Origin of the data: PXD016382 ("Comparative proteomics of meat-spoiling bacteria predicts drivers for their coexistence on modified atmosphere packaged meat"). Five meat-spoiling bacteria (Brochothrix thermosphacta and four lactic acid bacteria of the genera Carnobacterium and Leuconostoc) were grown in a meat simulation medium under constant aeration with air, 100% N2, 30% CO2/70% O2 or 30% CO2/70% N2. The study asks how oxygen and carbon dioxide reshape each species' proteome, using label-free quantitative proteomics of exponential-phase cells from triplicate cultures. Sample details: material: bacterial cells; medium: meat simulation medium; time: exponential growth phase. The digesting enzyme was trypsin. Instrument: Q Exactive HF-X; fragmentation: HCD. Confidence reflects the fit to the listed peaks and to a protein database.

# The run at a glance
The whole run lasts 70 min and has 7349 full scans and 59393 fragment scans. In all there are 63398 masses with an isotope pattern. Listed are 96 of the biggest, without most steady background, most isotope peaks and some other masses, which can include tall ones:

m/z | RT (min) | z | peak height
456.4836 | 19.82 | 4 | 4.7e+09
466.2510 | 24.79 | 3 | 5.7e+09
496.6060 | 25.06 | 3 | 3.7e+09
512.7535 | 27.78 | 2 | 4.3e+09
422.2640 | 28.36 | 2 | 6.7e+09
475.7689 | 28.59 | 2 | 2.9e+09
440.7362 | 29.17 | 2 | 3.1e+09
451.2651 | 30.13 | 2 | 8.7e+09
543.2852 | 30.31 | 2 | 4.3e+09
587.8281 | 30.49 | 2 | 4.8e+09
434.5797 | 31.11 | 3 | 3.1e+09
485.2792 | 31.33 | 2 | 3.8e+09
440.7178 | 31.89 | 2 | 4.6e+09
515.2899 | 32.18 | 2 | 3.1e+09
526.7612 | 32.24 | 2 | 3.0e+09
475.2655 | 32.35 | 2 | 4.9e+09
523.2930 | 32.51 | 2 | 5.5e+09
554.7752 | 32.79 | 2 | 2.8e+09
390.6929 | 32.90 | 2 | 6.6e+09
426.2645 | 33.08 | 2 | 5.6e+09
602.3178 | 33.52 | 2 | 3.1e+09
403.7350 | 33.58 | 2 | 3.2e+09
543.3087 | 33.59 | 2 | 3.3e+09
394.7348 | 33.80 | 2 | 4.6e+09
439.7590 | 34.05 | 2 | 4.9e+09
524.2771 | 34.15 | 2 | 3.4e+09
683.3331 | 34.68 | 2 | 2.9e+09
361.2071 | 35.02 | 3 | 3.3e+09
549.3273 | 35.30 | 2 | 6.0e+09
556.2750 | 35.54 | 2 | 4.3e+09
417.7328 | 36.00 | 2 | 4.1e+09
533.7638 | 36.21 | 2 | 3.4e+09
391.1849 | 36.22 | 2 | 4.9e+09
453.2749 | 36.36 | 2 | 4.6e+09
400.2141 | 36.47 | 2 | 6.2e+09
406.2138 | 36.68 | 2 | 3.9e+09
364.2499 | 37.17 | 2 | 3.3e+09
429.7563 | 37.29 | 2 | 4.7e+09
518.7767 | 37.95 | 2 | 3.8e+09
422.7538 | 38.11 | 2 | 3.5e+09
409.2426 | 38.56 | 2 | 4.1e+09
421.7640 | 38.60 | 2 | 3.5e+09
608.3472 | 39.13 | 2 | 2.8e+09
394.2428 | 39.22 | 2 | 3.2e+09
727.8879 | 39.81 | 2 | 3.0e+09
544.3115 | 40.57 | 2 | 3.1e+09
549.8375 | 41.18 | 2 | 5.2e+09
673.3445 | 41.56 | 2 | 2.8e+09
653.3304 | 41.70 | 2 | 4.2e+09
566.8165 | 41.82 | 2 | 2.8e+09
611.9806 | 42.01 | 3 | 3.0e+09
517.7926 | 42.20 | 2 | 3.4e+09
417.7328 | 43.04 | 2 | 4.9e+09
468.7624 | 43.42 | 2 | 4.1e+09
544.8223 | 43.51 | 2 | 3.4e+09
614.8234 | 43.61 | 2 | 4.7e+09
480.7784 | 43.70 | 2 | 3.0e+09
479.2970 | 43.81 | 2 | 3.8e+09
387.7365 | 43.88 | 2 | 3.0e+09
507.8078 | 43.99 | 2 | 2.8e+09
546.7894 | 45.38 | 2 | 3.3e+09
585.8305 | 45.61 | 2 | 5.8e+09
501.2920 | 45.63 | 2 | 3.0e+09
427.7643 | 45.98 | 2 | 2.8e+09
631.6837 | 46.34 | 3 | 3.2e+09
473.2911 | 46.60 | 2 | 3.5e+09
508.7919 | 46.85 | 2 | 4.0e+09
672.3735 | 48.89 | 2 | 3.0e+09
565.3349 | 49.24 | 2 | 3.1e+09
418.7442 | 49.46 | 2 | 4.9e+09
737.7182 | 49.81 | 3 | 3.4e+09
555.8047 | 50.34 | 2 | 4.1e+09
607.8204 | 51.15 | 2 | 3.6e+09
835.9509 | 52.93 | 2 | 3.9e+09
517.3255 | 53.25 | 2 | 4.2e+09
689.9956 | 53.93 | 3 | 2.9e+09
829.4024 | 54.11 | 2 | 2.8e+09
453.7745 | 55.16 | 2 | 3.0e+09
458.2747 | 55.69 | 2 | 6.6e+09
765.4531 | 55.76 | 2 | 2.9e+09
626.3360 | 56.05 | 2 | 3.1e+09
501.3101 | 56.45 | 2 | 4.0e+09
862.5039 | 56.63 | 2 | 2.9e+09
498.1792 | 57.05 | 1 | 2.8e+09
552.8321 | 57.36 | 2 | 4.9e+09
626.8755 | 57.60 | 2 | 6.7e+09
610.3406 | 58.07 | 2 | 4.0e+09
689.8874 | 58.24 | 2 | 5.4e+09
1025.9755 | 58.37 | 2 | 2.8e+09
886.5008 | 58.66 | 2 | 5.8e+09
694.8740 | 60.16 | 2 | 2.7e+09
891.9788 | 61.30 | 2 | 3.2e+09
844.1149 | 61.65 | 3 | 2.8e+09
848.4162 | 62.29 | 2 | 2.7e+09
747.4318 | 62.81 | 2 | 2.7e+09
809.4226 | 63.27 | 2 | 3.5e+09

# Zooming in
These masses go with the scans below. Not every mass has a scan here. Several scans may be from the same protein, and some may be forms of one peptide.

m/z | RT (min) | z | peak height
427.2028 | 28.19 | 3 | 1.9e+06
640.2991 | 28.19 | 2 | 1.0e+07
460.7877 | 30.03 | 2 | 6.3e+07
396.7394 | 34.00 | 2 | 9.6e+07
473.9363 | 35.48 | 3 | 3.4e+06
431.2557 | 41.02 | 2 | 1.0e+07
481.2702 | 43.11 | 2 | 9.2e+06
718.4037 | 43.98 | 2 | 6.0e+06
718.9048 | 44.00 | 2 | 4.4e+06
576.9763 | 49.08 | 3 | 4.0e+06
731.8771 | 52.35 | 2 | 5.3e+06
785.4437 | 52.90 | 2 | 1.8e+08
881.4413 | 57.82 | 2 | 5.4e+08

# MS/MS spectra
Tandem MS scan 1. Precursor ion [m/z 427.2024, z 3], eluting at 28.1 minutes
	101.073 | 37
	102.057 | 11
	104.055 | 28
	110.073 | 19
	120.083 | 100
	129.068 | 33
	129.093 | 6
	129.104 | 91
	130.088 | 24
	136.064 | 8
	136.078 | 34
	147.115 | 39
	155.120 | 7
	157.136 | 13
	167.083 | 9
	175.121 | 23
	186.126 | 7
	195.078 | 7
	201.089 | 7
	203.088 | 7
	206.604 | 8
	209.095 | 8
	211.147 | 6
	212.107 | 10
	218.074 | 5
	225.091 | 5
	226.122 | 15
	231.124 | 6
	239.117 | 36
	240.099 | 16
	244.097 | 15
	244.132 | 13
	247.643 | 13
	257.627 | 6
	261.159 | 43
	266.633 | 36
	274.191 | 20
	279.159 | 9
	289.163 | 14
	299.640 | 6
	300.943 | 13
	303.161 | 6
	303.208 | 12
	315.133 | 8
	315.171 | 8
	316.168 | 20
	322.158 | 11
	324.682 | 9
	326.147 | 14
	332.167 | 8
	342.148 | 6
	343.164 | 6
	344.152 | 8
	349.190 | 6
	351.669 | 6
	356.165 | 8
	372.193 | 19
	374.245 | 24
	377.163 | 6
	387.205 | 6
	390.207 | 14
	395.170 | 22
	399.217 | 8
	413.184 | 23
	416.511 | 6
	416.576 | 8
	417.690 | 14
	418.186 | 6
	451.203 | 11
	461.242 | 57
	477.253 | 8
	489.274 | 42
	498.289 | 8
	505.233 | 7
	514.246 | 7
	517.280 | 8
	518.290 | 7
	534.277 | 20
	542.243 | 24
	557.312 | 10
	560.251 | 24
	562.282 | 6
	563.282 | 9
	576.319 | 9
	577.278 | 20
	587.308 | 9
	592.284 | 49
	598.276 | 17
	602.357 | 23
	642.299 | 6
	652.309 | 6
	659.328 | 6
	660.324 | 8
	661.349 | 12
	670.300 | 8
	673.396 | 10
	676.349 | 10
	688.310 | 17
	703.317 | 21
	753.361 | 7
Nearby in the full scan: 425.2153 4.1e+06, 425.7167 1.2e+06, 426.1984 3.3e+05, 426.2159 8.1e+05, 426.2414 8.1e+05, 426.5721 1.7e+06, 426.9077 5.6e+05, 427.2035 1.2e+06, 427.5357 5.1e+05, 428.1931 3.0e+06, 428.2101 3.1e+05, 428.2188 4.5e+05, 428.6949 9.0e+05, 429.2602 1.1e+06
Putative IDs: {"THSSFQMAENK": "high"}
Fragment annotation: 101.07 -> Q immonium; 102.06 -> E immonium; 104.06 -> M immonium; 110.07 -> H immonium; 120.08 -> F immonium; 129.10 -> y1-H2O; 130.09 -> y1-NH3; 147.12 -> y1; 231.12 -> y4^2; 239.12 -> b2; 244.13 -> y2-NH3; 261.16 -> y2; 315.13 -> internal-AEN; 326.15 -> b3; 351.67 -> y6-H2O^2; 372.19 -> y3-H2O; 390.21 -> y3; 395.17 -> b4-H2O; 413.18 -> b4; 461.24 -> y4; 542.24 -> b5-H2O; 560.25 -> b5; 592.28 -> y5; 670.30 -> b6-H2O; 688.31 -> b6; 703.32 -> y6-NH3

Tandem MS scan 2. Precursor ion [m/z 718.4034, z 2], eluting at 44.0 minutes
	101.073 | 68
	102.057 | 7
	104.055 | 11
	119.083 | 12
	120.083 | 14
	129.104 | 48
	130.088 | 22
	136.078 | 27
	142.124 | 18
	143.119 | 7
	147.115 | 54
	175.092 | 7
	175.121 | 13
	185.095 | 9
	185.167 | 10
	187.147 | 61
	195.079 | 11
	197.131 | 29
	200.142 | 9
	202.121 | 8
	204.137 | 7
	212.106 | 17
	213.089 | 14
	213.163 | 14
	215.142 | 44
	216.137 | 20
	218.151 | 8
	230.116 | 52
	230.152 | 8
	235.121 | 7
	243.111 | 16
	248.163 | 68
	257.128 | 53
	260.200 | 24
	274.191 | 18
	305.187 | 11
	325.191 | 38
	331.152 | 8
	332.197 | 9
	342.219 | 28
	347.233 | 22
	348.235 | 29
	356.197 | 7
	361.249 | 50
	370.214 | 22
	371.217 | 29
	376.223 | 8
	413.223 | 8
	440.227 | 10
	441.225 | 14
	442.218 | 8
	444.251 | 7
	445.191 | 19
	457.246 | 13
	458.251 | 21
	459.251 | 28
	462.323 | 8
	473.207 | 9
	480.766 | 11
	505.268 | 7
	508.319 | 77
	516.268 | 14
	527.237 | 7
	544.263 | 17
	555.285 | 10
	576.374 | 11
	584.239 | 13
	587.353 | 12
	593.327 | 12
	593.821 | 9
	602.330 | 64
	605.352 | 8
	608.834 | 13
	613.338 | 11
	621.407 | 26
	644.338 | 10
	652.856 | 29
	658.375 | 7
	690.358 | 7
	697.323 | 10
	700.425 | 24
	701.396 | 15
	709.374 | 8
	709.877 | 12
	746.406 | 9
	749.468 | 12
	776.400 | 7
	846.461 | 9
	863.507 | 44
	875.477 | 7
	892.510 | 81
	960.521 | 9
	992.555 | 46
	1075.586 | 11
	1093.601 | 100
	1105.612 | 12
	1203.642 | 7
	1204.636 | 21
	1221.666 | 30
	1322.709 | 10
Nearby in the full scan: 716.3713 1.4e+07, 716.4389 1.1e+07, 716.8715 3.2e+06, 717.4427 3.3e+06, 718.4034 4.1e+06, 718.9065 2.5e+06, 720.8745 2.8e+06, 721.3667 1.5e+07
Putative IDs: {"ITQTENQIFLTK": "high"}
Fragment annotation: 101.07 -> Q immonium; 102.06 -> E immonium; 120.08 -> F immonium; 129.10 -> y1-H2O; 130.09 -> y1-NH3; 147.12 -> y1; 187.15 -> a2; 197.13 -> b2-H2O; 202.12 -> internal-TQ-CO; 212.11 -> internal-TQ-H2O; 215.14 -> b2; 230.12 -> internal-TQ; 230.15 -> y2-H2O; 243.11 -> internal-NQ; 248.16 -> y2; 325.19 -> b3-H2O; 356.20 -> internal-NQI; 361.25 -> y3; 444.25 -> b4; 473.21 -> internal-QTEN; 508.32 -> y4; 555.29 -> b5-H2O; 602.33 -> y10-H2O^2; 621.41 -> y5; 652.86 -> y11-H2O^2; 749.47 -> y6; 863.51 -> y7; 992.56 -> y8; 1075.59 -> y9-H2O; 1093.60 -> y9; 1203.64 -> y10-H2O; 1204.64 -> y10-NH3; 1221.67 -> y10; 1322.71 -> y11

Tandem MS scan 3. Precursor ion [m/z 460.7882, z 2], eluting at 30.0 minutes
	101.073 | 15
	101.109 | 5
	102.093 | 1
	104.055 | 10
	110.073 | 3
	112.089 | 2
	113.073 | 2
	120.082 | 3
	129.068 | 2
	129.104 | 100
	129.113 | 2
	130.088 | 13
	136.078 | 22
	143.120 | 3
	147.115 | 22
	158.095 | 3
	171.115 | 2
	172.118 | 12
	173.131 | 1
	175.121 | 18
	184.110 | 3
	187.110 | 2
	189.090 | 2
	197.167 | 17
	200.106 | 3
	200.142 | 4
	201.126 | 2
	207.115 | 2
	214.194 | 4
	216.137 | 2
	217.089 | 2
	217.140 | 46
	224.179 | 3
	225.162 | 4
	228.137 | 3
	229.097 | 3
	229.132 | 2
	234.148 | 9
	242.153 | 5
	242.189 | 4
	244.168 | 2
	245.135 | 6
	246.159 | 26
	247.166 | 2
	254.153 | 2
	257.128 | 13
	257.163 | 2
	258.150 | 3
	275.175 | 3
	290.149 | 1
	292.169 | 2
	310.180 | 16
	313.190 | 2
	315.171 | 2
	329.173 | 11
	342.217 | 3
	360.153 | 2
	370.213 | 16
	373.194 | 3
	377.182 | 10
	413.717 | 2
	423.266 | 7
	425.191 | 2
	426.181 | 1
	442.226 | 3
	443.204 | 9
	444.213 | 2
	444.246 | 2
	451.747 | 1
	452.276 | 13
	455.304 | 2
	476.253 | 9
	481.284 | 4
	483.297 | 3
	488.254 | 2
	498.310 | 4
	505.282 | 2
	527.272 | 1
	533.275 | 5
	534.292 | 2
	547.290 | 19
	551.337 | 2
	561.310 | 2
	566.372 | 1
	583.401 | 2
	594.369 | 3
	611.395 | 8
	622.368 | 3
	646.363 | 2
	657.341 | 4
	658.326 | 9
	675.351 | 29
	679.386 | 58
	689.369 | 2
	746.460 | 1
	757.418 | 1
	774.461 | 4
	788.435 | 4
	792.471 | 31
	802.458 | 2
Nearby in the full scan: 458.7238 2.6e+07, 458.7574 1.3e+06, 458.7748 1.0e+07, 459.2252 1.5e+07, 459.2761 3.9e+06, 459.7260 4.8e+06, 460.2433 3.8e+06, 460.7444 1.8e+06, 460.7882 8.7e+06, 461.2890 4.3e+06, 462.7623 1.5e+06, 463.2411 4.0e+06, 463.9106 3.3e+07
Putative IDs: {"KIGAQLYK": "high"}
Fragment annotation: 101.07 -> Q immonium; 101.11 -> a1; 129.10 -> y1-H2O; 130.09 -> y1-NH3; 136.08 -> Y immonium; 147.12 -> y1; 214.19 -> a2; 224.18 -> b2-H2O; 225.16 -> b2-NH3; 242.15 -> internal-IGA; 242.19 -> b2; 257.13 -> internal-GAQ; 292.17 -> y2-H2O; 310.18 -> y2; 313.19 -> internal-AQL; 370.21 -> internal-IGAQ; 423.27 -> y3; 452.28 -> p-NH3^2; 481.28 -> b5-NH3; 498.31 -> b5; 583.40 -> a6; 594.37 -> b6-NH3; 611.40 -> b6; 622.37 -> y5; 679.39 -> y6; 774.46 -> b7; 792.47 -> y7
Looks chimeric with: MIQAVSDR/2 at m/z 460.24, with 175.12 -> y1; 245.14 -> b2; 290.15 -> y2; 373.19 -> b3; 377.18 -> y3; 476.25 -> y4; 547.29 -> y5; 675.35 -> y6; 788.44 -> y7

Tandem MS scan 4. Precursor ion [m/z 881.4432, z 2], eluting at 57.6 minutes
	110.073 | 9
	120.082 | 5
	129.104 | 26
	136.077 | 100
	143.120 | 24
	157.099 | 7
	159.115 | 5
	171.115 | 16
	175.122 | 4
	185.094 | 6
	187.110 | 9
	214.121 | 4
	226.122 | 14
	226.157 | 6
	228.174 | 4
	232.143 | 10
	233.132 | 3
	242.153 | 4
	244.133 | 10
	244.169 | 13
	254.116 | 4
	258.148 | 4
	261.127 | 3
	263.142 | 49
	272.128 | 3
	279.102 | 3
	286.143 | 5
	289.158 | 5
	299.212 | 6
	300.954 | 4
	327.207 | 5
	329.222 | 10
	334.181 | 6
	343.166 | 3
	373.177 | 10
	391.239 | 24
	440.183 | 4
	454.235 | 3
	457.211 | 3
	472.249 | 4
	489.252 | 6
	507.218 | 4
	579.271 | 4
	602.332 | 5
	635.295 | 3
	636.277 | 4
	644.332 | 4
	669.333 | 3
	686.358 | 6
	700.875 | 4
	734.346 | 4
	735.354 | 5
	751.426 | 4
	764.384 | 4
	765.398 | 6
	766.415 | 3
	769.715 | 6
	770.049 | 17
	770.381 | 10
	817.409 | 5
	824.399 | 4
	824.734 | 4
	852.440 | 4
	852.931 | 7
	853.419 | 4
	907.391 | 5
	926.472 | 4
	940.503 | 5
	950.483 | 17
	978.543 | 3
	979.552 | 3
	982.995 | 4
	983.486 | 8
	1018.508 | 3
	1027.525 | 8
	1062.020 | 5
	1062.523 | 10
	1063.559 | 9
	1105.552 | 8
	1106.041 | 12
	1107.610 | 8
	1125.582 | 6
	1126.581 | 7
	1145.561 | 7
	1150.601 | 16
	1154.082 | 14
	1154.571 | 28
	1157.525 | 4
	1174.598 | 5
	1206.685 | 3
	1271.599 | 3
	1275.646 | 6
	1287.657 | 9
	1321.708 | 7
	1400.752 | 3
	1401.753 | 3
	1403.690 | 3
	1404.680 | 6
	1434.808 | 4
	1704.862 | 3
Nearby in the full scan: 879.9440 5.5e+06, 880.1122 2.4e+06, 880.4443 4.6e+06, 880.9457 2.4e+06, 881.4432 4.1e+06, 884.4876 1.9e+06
Putative IDs: {"LGANMTFSGPENWLPK": "fairly high"}
Fragment annotation: 120.08 -> F immonium; 129.10 -> y1-H2O; 143.12 -> a2; 171.12 -> b2; 226.16 -> y2-H2O; 242.15 -> b3; 244.17 -> y2; 735.35 -> b7; 940.50 -> y8; 1027.53 -> y9; 1174.60 -> y10; 1275.65 -> y11
Looks chimeric with: GIYPSSANFSTDLHSLGQYIQEGR/3 at m/z 880.77, with 175.12 -> y1; 232.14 -> y2; 334.18 -> b3; 602.33 -> y5; 765.40 -> y6; 950.48 -> y8; 1063.56 -> y9; 1150.60 -> y10; 1287.66 -> y11

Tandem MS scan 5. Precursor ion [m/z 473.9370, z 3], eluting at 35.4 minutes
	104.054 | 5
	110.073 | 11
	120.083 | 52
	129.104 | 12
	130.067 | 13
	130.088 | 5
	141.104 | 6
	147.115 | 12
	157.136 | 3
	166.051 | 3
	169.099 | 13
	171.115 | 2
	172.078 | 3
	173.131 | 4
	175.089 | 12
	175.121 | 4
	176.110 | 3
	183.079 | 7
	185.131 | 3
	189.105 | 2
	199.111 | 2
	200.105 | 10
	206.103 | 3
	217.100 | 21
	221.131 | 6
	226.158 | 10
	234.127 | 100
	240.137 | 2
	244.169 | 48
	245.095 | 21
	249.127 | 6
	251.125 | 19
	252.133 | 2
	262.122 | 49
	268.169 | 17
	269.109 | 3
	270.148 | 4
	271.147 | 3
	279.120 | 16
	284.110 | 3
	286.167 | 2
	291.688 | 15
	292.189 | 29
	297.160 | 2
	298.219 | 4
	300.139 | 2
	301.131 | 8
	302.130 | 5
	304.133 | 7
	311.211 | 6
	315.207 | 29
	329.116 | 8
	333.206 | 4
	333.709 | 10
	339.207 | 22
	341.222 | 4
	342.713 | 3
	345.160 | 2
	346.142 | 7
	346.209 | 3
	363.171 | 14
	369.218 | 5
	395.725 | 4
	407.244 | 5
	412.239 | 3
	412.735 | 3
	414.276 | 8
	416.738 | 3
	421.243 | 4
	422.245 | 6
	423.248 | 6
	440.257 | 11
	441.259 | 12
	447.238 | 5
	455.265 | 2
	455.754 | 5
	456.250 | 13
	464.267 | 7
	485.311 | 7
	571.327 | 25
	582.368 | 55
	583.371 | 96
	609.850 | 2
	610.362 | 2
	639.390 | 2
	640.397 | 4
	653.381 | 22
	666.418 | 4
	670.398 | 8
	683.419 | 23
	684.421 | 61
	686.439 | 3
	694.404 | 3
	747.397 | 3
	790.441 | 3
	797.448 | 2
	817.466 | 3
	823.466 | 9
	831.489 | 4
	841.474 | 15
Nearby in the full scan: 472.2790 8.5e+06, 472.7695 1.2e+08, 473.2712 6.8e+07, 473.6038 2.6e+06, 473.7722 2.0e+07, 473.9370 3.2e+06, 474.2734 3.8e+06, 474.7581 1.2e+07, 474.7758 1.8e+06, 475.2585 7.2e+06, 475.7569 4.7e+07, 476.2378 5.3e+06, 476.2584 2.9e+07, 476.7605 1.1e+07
Putative IDs: none found

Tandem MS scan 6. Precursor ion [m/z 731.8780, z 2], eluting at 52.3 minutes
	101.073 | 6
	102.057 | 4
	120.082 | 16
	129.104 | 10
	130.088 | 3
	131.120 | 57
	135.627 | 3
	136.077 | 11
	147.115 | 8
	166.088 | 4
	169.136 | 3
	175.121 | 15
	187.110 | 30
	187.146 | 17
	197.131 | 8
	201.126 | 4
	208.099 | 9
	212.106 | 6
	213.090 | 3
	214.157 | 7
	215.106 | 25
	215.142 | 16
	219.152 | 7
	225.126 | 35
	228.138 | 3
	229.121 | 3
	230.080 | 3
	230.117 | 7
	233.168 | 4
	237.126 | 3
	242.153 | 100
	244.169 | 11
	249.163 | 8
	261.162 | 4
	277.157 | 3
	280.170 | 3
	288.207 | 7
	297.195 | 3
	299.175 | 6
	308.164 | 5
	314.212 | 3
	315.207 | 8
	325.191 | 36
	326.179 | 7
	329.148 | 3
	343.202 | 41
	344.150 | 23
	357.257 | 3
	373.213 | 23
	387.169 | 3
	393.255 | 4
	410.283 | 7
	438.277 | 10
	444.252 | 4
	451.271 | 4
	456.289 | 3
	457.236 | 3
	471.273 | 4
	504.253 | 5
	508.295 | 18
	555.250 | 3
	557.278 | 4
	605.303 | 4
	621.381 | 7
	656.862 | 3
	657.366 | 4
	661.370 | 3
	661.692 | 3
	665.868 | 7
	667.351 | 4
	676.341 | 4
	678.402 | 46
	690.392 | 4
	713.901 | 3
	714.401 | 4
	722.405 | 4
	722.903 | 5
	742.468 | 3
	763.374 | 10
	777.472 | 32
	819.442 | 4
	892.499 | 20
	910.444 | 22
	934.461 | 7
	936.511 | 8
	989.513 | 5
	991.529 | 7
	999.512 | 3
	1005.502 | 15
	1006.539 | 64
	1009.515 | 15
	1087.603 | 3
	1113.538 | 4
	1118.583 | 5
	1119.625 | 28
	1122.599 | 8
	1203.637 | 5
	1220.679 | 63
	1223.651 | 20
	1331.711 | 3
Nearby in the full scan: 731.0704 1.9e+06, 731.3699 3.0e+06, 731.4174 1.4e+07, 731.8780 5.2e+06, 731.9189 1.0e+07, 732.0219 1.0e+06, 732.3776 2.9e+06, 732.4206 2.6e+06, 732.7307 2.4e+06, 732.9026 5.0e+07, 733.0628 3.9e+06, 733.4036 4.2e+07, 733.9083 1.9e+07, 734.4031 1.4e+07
Putative IDs: {"DVEIADEFVEAPK via the M+1 peak": "fairly high"}
Fragment annotation: 102.06 -> E immonium; 120.08 -> F immonium; 129.10 -> y1-H2O; 130.09 -> y1-NH3; 147.12 -> y1; 187.11 -> a2; 215.11 -> b2; 244.17 -> y2; 297.20 -> y3-H2O; 315.21 -> y3; 344.15 -> b3; 444.25 -> y4; 457.24 -> b4; 690.39 -> y6; 819.44 -> y7; 934.46 -> y8; 1005.50 -> y9; 1118.58 -> y10

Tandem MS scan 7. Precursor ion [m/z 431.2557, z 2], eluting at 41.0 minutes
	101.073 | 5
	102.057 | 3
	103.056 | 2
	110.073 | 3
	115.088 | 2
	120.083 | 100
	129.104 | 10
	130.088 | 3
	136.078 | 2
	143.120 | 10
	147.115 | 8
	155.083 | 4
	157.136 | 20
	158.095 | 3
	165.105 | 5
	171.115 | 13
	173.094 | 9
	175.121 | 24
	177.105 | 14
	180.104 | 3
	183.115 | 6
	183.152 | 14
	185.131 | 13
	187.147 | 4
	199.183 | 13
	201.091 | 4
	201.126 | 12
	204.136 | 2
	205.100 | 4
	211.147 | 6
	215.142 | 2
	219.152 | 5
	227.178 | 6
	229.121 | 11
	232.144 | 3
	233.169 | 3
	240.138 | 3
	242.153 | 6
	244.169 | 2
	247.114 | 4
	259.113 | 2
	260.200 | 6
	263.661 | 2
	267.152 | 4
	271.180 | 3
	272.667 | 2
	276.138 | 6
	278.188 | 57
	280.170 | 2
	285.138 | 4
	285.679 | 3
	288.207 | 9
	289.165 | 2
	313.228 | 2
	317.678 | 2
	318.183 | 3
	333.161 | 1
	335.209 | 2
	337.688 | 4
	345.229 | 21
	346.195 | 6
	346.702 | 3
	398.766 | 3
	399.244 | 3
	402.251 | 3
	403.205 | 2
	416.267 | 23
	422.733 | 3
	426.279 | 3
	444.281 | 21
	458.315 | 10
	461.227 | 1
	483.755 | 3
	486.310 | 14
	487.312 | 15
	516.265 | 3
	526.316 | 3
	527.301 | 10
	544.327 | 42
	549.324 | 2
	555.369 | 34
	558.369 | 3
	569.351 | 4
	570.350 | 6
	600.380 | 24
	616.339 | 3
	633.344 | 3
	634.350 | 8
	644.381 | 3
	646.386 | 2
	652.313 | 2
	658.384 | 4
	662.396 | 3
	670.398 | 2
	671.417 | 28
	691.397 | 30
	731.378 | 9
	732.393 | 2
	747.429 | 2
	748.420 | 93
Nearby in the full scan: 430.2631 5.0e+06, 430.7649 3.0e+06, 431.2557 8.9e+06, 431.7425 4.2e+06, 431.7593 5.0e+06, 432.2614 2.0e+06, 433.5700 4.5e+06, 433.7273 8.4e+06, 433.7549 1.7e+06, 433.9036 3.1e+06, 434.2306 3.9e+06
Putative IDs: {"LGFQQIR": "high"}
Fragment annotation: 101.07 -> Q immonium; 120.08 -> F immonium; 143.12 -> a2; 158.10 -> y1-NH3; 171.12 -> b2; 175.12 -> y1; 177.11 -> internal-GF-CO; 205.10 -> internal-GF; 242.15 -> internal-QI; 271.18 -> y2-NH3; 272.67 -> y4^2; 276.14 -> internal-FQ; 288.21 -> y2; 318.18 -> b3; 333.16 -> internal-GFQ; 337.69 -> y5-NH3^2; 399.24 -> y3-NH3; 416.27 -> y3; 526.32 -> y4-H2O; 527.30 -> y4-NH3; 544.33 -> y4; 691.40 -> y5; 748.42 -> y6

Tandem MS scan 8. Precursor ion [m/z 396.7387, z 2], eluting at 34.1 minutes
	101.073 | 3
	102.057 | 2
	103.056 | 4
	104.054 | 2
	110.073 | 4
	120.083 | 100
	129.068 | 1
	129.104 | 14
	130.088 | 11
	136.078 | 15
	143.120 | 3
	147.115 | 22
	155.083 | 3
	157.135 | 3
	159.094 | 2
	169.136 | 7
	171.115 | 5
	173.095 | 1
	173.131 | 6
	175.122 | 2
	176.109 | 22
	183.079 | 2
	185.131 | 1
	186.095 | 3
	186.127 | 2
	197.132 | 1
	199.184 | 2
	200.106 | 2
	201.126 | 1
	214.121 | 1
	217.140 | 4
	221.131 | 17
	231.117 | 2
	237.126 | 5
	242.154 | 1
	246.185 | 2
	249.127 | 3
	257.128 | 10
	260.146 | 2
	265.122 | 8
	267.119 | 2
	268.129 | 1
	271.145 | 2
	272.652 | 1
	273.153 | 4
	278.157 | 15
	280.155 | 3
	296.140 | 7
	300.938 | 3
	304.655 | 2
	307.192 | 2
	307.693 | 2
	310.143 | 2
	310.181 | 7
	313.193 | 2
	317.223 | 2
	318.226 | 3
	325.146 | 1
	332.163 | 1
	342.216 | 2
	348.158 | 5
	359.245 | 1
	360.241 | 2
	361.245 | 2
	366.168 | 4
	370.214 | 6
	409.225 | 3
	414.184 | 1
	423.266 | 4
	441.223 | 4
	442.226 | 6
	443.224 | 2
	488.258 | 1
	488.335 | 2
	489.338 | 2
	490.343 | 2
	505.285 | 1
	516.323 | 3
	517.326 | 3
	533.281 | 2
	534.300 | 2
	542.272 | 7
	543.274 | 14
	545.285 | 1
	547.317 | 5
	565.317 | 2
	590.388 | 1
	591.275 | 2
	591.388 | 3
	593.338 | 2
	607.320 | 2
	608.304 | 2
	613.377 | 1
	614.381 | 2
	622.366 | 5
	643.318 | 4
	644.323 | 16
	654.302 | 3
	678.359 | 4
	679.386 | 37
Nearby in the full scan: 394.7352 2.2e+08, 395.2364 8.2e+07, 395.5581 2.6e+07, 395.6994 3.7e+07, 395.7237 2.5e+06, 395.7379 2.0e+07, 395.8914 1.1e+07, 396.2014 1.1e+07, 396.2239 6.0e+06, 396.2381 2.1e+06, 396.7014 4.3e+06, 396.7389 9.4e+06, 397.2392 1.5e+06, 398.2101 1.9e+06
Relative to scan 3, this peptide measures about 128.10 Da lighter. The peaks in common include that scan's y1, y2, y3, y5 and y6. Shifted by that mass: that scan's b5 to 370.21 (b4 here).
Putative IDs: {"IGAQLYK": "high"}
Fragment annotation: 101.07 -> Q immonium; 129.10 -> y1-H2O; 130.09 -> y1-NH3; 136.08 -> Y immonium; 143.12 -> a2; 147.12 -> y1; 171.12 -> b2; 242.15 -> b3; 257.13 -> internal-GAQ; 310.18 -> y2; 313.19 -> internal-AQL; 342.22 -> a4; 370.21 -> b4; 423.27 -> y3; 534.30 -> y4-NH3; 622.37 -> y5; 679.39 -> y6
Looks chimeric with: GTHIYPGVNVK/3 at m/z 395.56, with 246.19 -> y2; 296.14 -> b3; 409.23 -> b4; 516.32 -> y5; 613.38 -> y6

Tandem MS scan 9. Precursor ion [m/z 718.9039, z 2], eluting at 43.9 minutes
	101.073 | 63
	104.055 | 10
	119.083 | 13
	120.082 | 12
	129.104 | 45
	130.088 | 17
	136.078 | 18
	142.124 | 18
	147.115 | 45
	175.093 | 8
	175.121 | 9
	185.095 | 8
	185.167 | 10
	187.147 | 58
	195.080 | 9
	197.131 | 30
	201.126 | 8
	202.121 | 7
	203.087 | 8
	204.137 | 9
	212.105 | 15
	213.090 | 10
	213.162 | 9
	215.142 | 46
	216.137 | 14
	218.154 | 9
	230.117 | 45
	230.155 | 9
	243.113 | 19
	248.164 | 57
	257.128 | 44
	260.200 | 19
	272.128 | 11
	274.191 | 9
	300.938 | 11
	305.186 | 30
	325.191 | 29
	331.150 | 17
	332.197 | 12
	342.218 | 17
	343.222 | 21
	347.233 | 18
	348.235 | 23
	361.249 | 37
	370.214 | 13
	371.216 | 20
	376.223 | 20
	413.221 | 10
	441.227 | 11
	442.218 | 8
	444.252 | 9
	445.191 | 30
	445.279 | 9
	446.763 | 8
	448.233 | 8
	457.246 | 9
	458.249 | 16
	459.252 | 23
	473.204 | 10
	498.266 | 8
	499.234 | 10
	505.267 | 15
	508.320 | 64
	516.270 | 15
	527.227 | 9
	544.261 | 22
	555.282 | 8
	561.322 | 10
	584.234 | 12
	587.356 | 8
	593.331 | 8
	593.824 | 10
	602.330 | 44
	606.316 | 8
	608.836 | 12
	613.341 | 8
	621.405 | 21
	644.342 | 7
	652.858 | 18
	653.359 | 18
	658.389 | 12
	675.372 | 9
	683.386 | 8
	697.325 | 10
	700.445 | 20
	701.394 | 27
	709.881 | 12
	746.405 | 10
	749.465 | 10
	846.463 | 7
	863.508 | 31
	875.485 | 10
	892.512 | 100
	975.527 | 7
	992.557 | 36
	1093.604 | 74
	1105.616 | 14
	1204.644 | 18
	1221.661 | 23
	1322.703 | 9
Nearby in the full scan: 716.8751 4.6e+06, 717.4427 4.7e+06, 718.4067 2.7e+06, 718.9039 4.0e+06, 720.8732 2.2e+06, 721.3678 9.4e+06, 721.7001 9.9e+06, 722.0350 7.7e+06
Putative IDs: {"ITQTENQIFLTK via the M+1 peak": "high"}
Fragment annotation: 101.07 -> Q immonium; 120.08 -> F immonium; 129.10 -> y1-H2O; 130.09 -> y1-NH3; 147.12 -> y1; 187.15 -> a2; 197.13 -> b2-H2O; 215.14 -> b2; 230.16 -> y2-H2O; 248.16 -> y2; 325.19 -> b3-H2O; 361.25 -> y3; 444.25 -> b4; 473.20 -> internal-QTEN; 508.32 -> y4; 555.28 -> b5-H2O; 602.33 -> y10-H2O^2; 621.41 -> y5; 652.86 -> y11-H2O^2; 653.36 -> y11-H2O^2 13C; 749.47 -> y6; 863.51 -> y7; 975.53 -> y8-NH3; 992.56 -> y8; 1093.60 -> y9; 1204.64 -> y10-NH3; 1221.66 -> y10; 1322.70 -> y11

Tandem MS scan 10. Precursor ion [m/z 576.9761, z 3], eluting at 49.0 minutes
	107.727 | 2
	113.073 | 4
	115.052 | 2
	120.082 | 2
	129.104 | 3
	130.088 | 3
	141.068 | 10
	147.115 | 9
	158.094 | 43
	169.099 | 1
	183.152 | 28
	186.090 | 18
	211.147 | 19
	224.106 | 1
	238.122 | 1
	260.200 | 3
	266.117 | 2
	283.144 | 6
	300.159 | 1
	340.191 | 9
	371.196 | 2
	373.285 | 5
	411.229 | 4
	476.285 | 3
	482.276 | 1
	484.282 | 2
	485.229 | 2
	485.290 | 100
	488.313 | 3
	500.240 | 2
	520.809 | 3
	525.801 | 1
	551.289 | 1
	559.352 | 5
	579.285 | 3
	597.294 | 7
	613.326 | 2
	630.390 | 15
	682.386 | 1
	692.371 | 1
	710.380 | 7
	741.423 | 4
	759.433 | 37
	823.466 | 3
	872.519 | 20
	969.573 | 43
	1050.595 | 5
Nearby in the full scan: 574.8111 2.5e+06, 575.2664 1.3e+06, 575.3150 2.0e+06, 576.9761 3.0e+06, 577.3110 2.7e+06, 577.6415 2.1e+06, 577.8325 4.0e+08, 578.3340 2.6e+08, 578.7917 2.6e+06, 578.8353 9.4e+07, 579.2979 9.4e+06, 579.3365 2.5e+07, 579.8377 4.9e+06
Putative IDs: {"HFLNINSVNESDVLK": "low"}
Fragment annotation: 120.08 -> F immonium; 129.10 -> y1-H2O; 130.09 -> y1-NH3; 147.12 -> y1; 260.20 -> y2

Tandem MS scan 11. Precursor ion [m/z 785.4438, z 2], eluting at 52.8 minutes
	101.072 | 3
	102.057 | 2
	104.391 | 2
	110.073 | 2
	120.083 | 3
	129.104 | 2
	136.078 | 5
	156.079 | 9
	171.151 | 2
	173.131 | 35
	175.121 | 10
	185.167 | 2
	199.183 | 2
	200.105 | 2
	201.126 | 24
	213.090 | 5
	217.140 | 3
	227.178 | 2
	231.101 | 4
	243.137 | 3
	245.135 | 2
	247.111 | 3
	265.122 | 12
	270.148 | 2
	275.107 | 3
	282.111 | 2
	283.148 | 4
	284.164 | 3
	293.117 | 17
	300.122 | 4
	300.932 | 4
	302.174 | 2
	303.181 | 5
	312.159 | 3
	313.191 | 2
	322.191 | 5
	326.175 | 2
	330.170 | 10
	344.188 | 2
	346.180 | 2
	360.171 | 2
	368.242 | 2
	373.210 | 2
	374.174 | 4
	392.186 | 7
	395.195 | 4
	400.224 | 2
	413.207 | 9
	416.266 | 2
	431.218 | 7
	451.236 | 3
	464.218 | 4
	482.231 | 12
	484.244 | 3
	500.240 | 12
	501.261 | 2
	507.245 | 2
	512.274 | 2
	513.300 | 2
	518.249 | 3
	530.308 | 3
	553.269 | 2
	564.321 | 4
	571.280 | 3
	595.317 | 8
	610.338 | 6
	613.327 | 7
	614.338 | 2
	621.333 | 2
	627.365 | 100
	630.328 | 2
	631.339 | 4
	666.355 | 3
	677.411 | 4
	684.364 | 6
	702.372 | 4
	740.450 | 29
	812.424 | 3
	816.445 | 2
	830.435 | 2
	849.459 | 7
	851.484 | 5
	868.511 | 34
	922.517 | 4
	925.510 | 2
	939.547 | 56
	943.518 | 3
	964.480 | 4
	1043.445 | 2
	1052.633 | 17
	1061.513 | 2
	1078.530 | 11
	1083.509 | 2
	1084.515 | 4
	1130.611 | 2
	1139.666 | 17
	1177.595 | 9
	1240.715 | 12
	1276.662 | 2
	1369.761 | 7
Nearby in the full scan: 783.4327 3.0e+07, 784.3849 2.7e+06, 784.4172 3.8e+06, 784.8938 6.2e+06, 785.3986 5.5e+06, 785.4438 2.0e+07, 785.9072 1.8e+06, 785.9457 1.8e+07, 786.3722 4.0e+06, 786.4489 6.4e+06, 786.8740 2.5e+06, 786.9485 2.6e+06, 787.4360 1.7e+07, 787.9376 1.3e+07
Putative IDs: {"SIETSLAQIPNLQR": "high"}
Fragment annotation: 101.07 -> Q immonium; 102.06 -> E immonium; 173.13 -> a2; 175.12 -> y1; 200.11 -> internal-AQ; 201.13 -> b2; 213.09 -> internal-ET-H2O; 231.10 -> internal-ET; 243.14 -> internal-IE; 302.17 -> a3; 303.18 -> y2; 312.16 -> b3-H2O; 313.19 -> internal-LAQ; 326.18 -> internal-IET-H2O; 330.17 -> b3; 344.19 -> internal-IET; 373.21 -> internal-TSLA; 400.22 -> internal-SLAQ; 413.21 -> b4-H2O; 416.27 -> y3; 431.22 -> b4; 500.24 -> b5-H2O; 518.25 -> b5; 530.31 -> y4; 610.34 -> y5-NH3; 613.33 -> b6-H2O; 627.37 -> y5; 631.34 -> b6; 684.36 -> b7-H2O; 702.37 -> b7; 740.45 -> y6; 812.42 -> b8-H2O; 830.44 -> b8; 851.48 -> y7-NH3; 868.51 -> y7; 922.52 -> y8-NH3; 925.51 -> b9-H2O; 939.55 -> y8; 943.52 -> b9; 1052.63 -> y9; 1139.67 -> y10; 1240.72 -> y11; 1369.76 -> y12
Looks chimeric with: EYVVNDGDIIEFR/2 at m/z 784.89, with 293.12 -> b2; 322.19 -> y2; 392.19 -> b3; 451.24 -> y3; 564.32 -> y4; 677.41 -> y5; 849.46 -> y7; 964.48 -> y8; 1078.53 -> y9; 1177.60 -> y10; 1276.66 -> y11

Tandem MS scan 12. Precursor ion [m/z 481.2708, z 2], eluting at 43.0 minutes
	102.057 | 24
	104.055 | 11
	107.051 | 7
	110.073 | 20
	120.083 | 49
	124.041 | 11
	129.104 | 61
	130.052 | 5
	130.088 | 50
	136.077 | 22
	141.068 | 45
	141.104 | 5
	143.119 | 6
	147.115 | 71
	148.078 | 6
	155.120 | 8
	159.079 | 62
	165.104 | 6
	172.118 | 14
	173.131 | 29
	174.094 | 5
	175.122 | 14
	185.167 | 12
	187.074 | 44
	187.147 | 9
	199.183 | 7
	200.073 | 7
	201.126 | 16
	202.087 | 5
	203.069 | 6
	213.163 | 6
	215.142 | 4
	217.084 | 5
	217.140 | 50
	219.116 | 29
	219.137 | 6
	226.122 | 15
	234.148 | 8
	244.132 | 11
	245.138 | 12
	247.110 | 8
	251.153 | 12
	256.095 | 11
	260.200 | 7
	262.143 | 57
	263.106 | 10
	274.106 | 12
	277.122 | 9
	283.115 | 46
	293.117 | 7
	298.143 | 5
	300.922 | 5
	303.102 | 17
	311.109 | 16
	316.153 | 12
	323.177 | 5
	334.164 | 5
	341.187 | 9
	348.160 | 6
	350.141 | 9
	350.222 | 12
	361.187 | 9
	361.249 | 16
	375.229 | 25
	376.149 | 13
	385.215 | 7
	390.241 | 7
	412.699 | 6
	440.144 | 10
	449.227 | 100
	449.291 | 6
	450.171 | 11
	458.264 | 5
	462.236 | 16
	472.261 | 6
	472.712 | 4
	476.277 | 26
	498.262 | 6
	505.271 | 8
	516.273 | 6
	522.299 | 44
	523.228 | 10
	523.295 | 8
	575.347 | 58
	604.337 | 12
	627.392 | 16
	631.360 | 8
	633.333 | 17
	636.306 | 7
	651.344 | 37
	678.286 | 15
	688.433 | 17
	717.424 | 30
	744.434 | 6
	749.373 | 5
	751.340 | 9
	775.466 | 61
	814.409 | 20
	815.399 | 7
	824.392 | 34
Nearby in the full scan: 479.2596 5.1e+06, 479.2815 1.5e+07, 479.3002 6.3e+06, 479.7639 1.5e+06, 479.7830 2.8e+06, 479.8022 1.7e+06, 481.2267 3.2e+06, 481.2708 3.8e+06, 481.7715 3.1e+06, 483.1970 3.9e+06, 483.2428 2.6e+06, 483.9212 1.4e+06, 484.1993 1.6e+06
Putative IDs: {"GESLVDTLK": "high"}
Fragment annotation: 102.06 -> E immonium; 129.10 -> y1-H2O; 130.09 -> y1-NH3; 147.12 -> y1; 159.08 -> a2; 187.07 -> b2; 256.10 -> b3-H2O; 260.20 -> y2; 274.11 -> b3; 298.14 -> internal-VDT-H2O; 316.15 -> internal-VDT; 361.25 -> y3; 458.26 -> y4-H2O; 472.26 -> p-H2O^2; 476.28 -> y4; 575.35 -> y5; 688.43 -> y6; 775.47 -> y7
Looks chimeric with: M(ox)YEFLDK/2 at m/z 481.23, with 262.14 -> y2; 311.11 -> b2; 375.23 -> y3; 522.30 -> y4; 651.34 -> y5; 814.41 -> y6

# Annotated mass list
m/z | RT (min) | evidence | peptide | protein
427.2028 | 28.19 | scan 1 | THSSFQMAENK | pyrB
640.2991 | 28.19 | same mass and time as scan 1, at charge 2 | THSSFQMAENK | pyrB
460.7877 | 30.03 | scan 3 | KIGAQLYK | pstA
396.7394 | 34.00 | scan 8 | IGAQLYK | pstA
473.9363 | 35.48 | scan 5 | unknown | -
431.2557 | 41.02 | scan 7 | LGFQQIR | pyrB
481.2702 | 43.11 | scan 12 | GESLVDTLK | pyrB
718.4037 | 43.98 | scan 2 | ITQTENQIFLTK | pyrB
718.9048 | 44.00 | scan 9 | ITQTENQIFLTK via the M+1 peak | pyrB
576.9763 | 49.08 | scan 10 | HFLNINSVNESDVLK (uncertain) | pyrB, if the peptide is right
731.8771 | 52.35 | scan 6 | DVEIADEFVEAPK via the M+1 peak | pyrB
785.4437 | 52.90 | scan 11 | SIETSLAQIPNLQR | pstA
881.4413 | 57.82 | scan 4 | LGANMTFSGPENWLPK | pyrB

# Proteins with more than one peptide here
- Scans 1, 2, 4, 6, 7, 9 and 12: 6 peptides of Aspartate carbamoyltransferase (pyrB, A0A9Q3XV09). These scans cover residues 49-66, 77-85, 174-189, 220-231 and 262-274 of its 303 residues. Scan 10 may belong here too.
- Scans 3, 8 and 11: 3 peptides of Phosphate transport system permease protein PstA (pstA, A0A9Q3SZ61). These scans cover residues 151-164 and 282-289 of its 294 residues.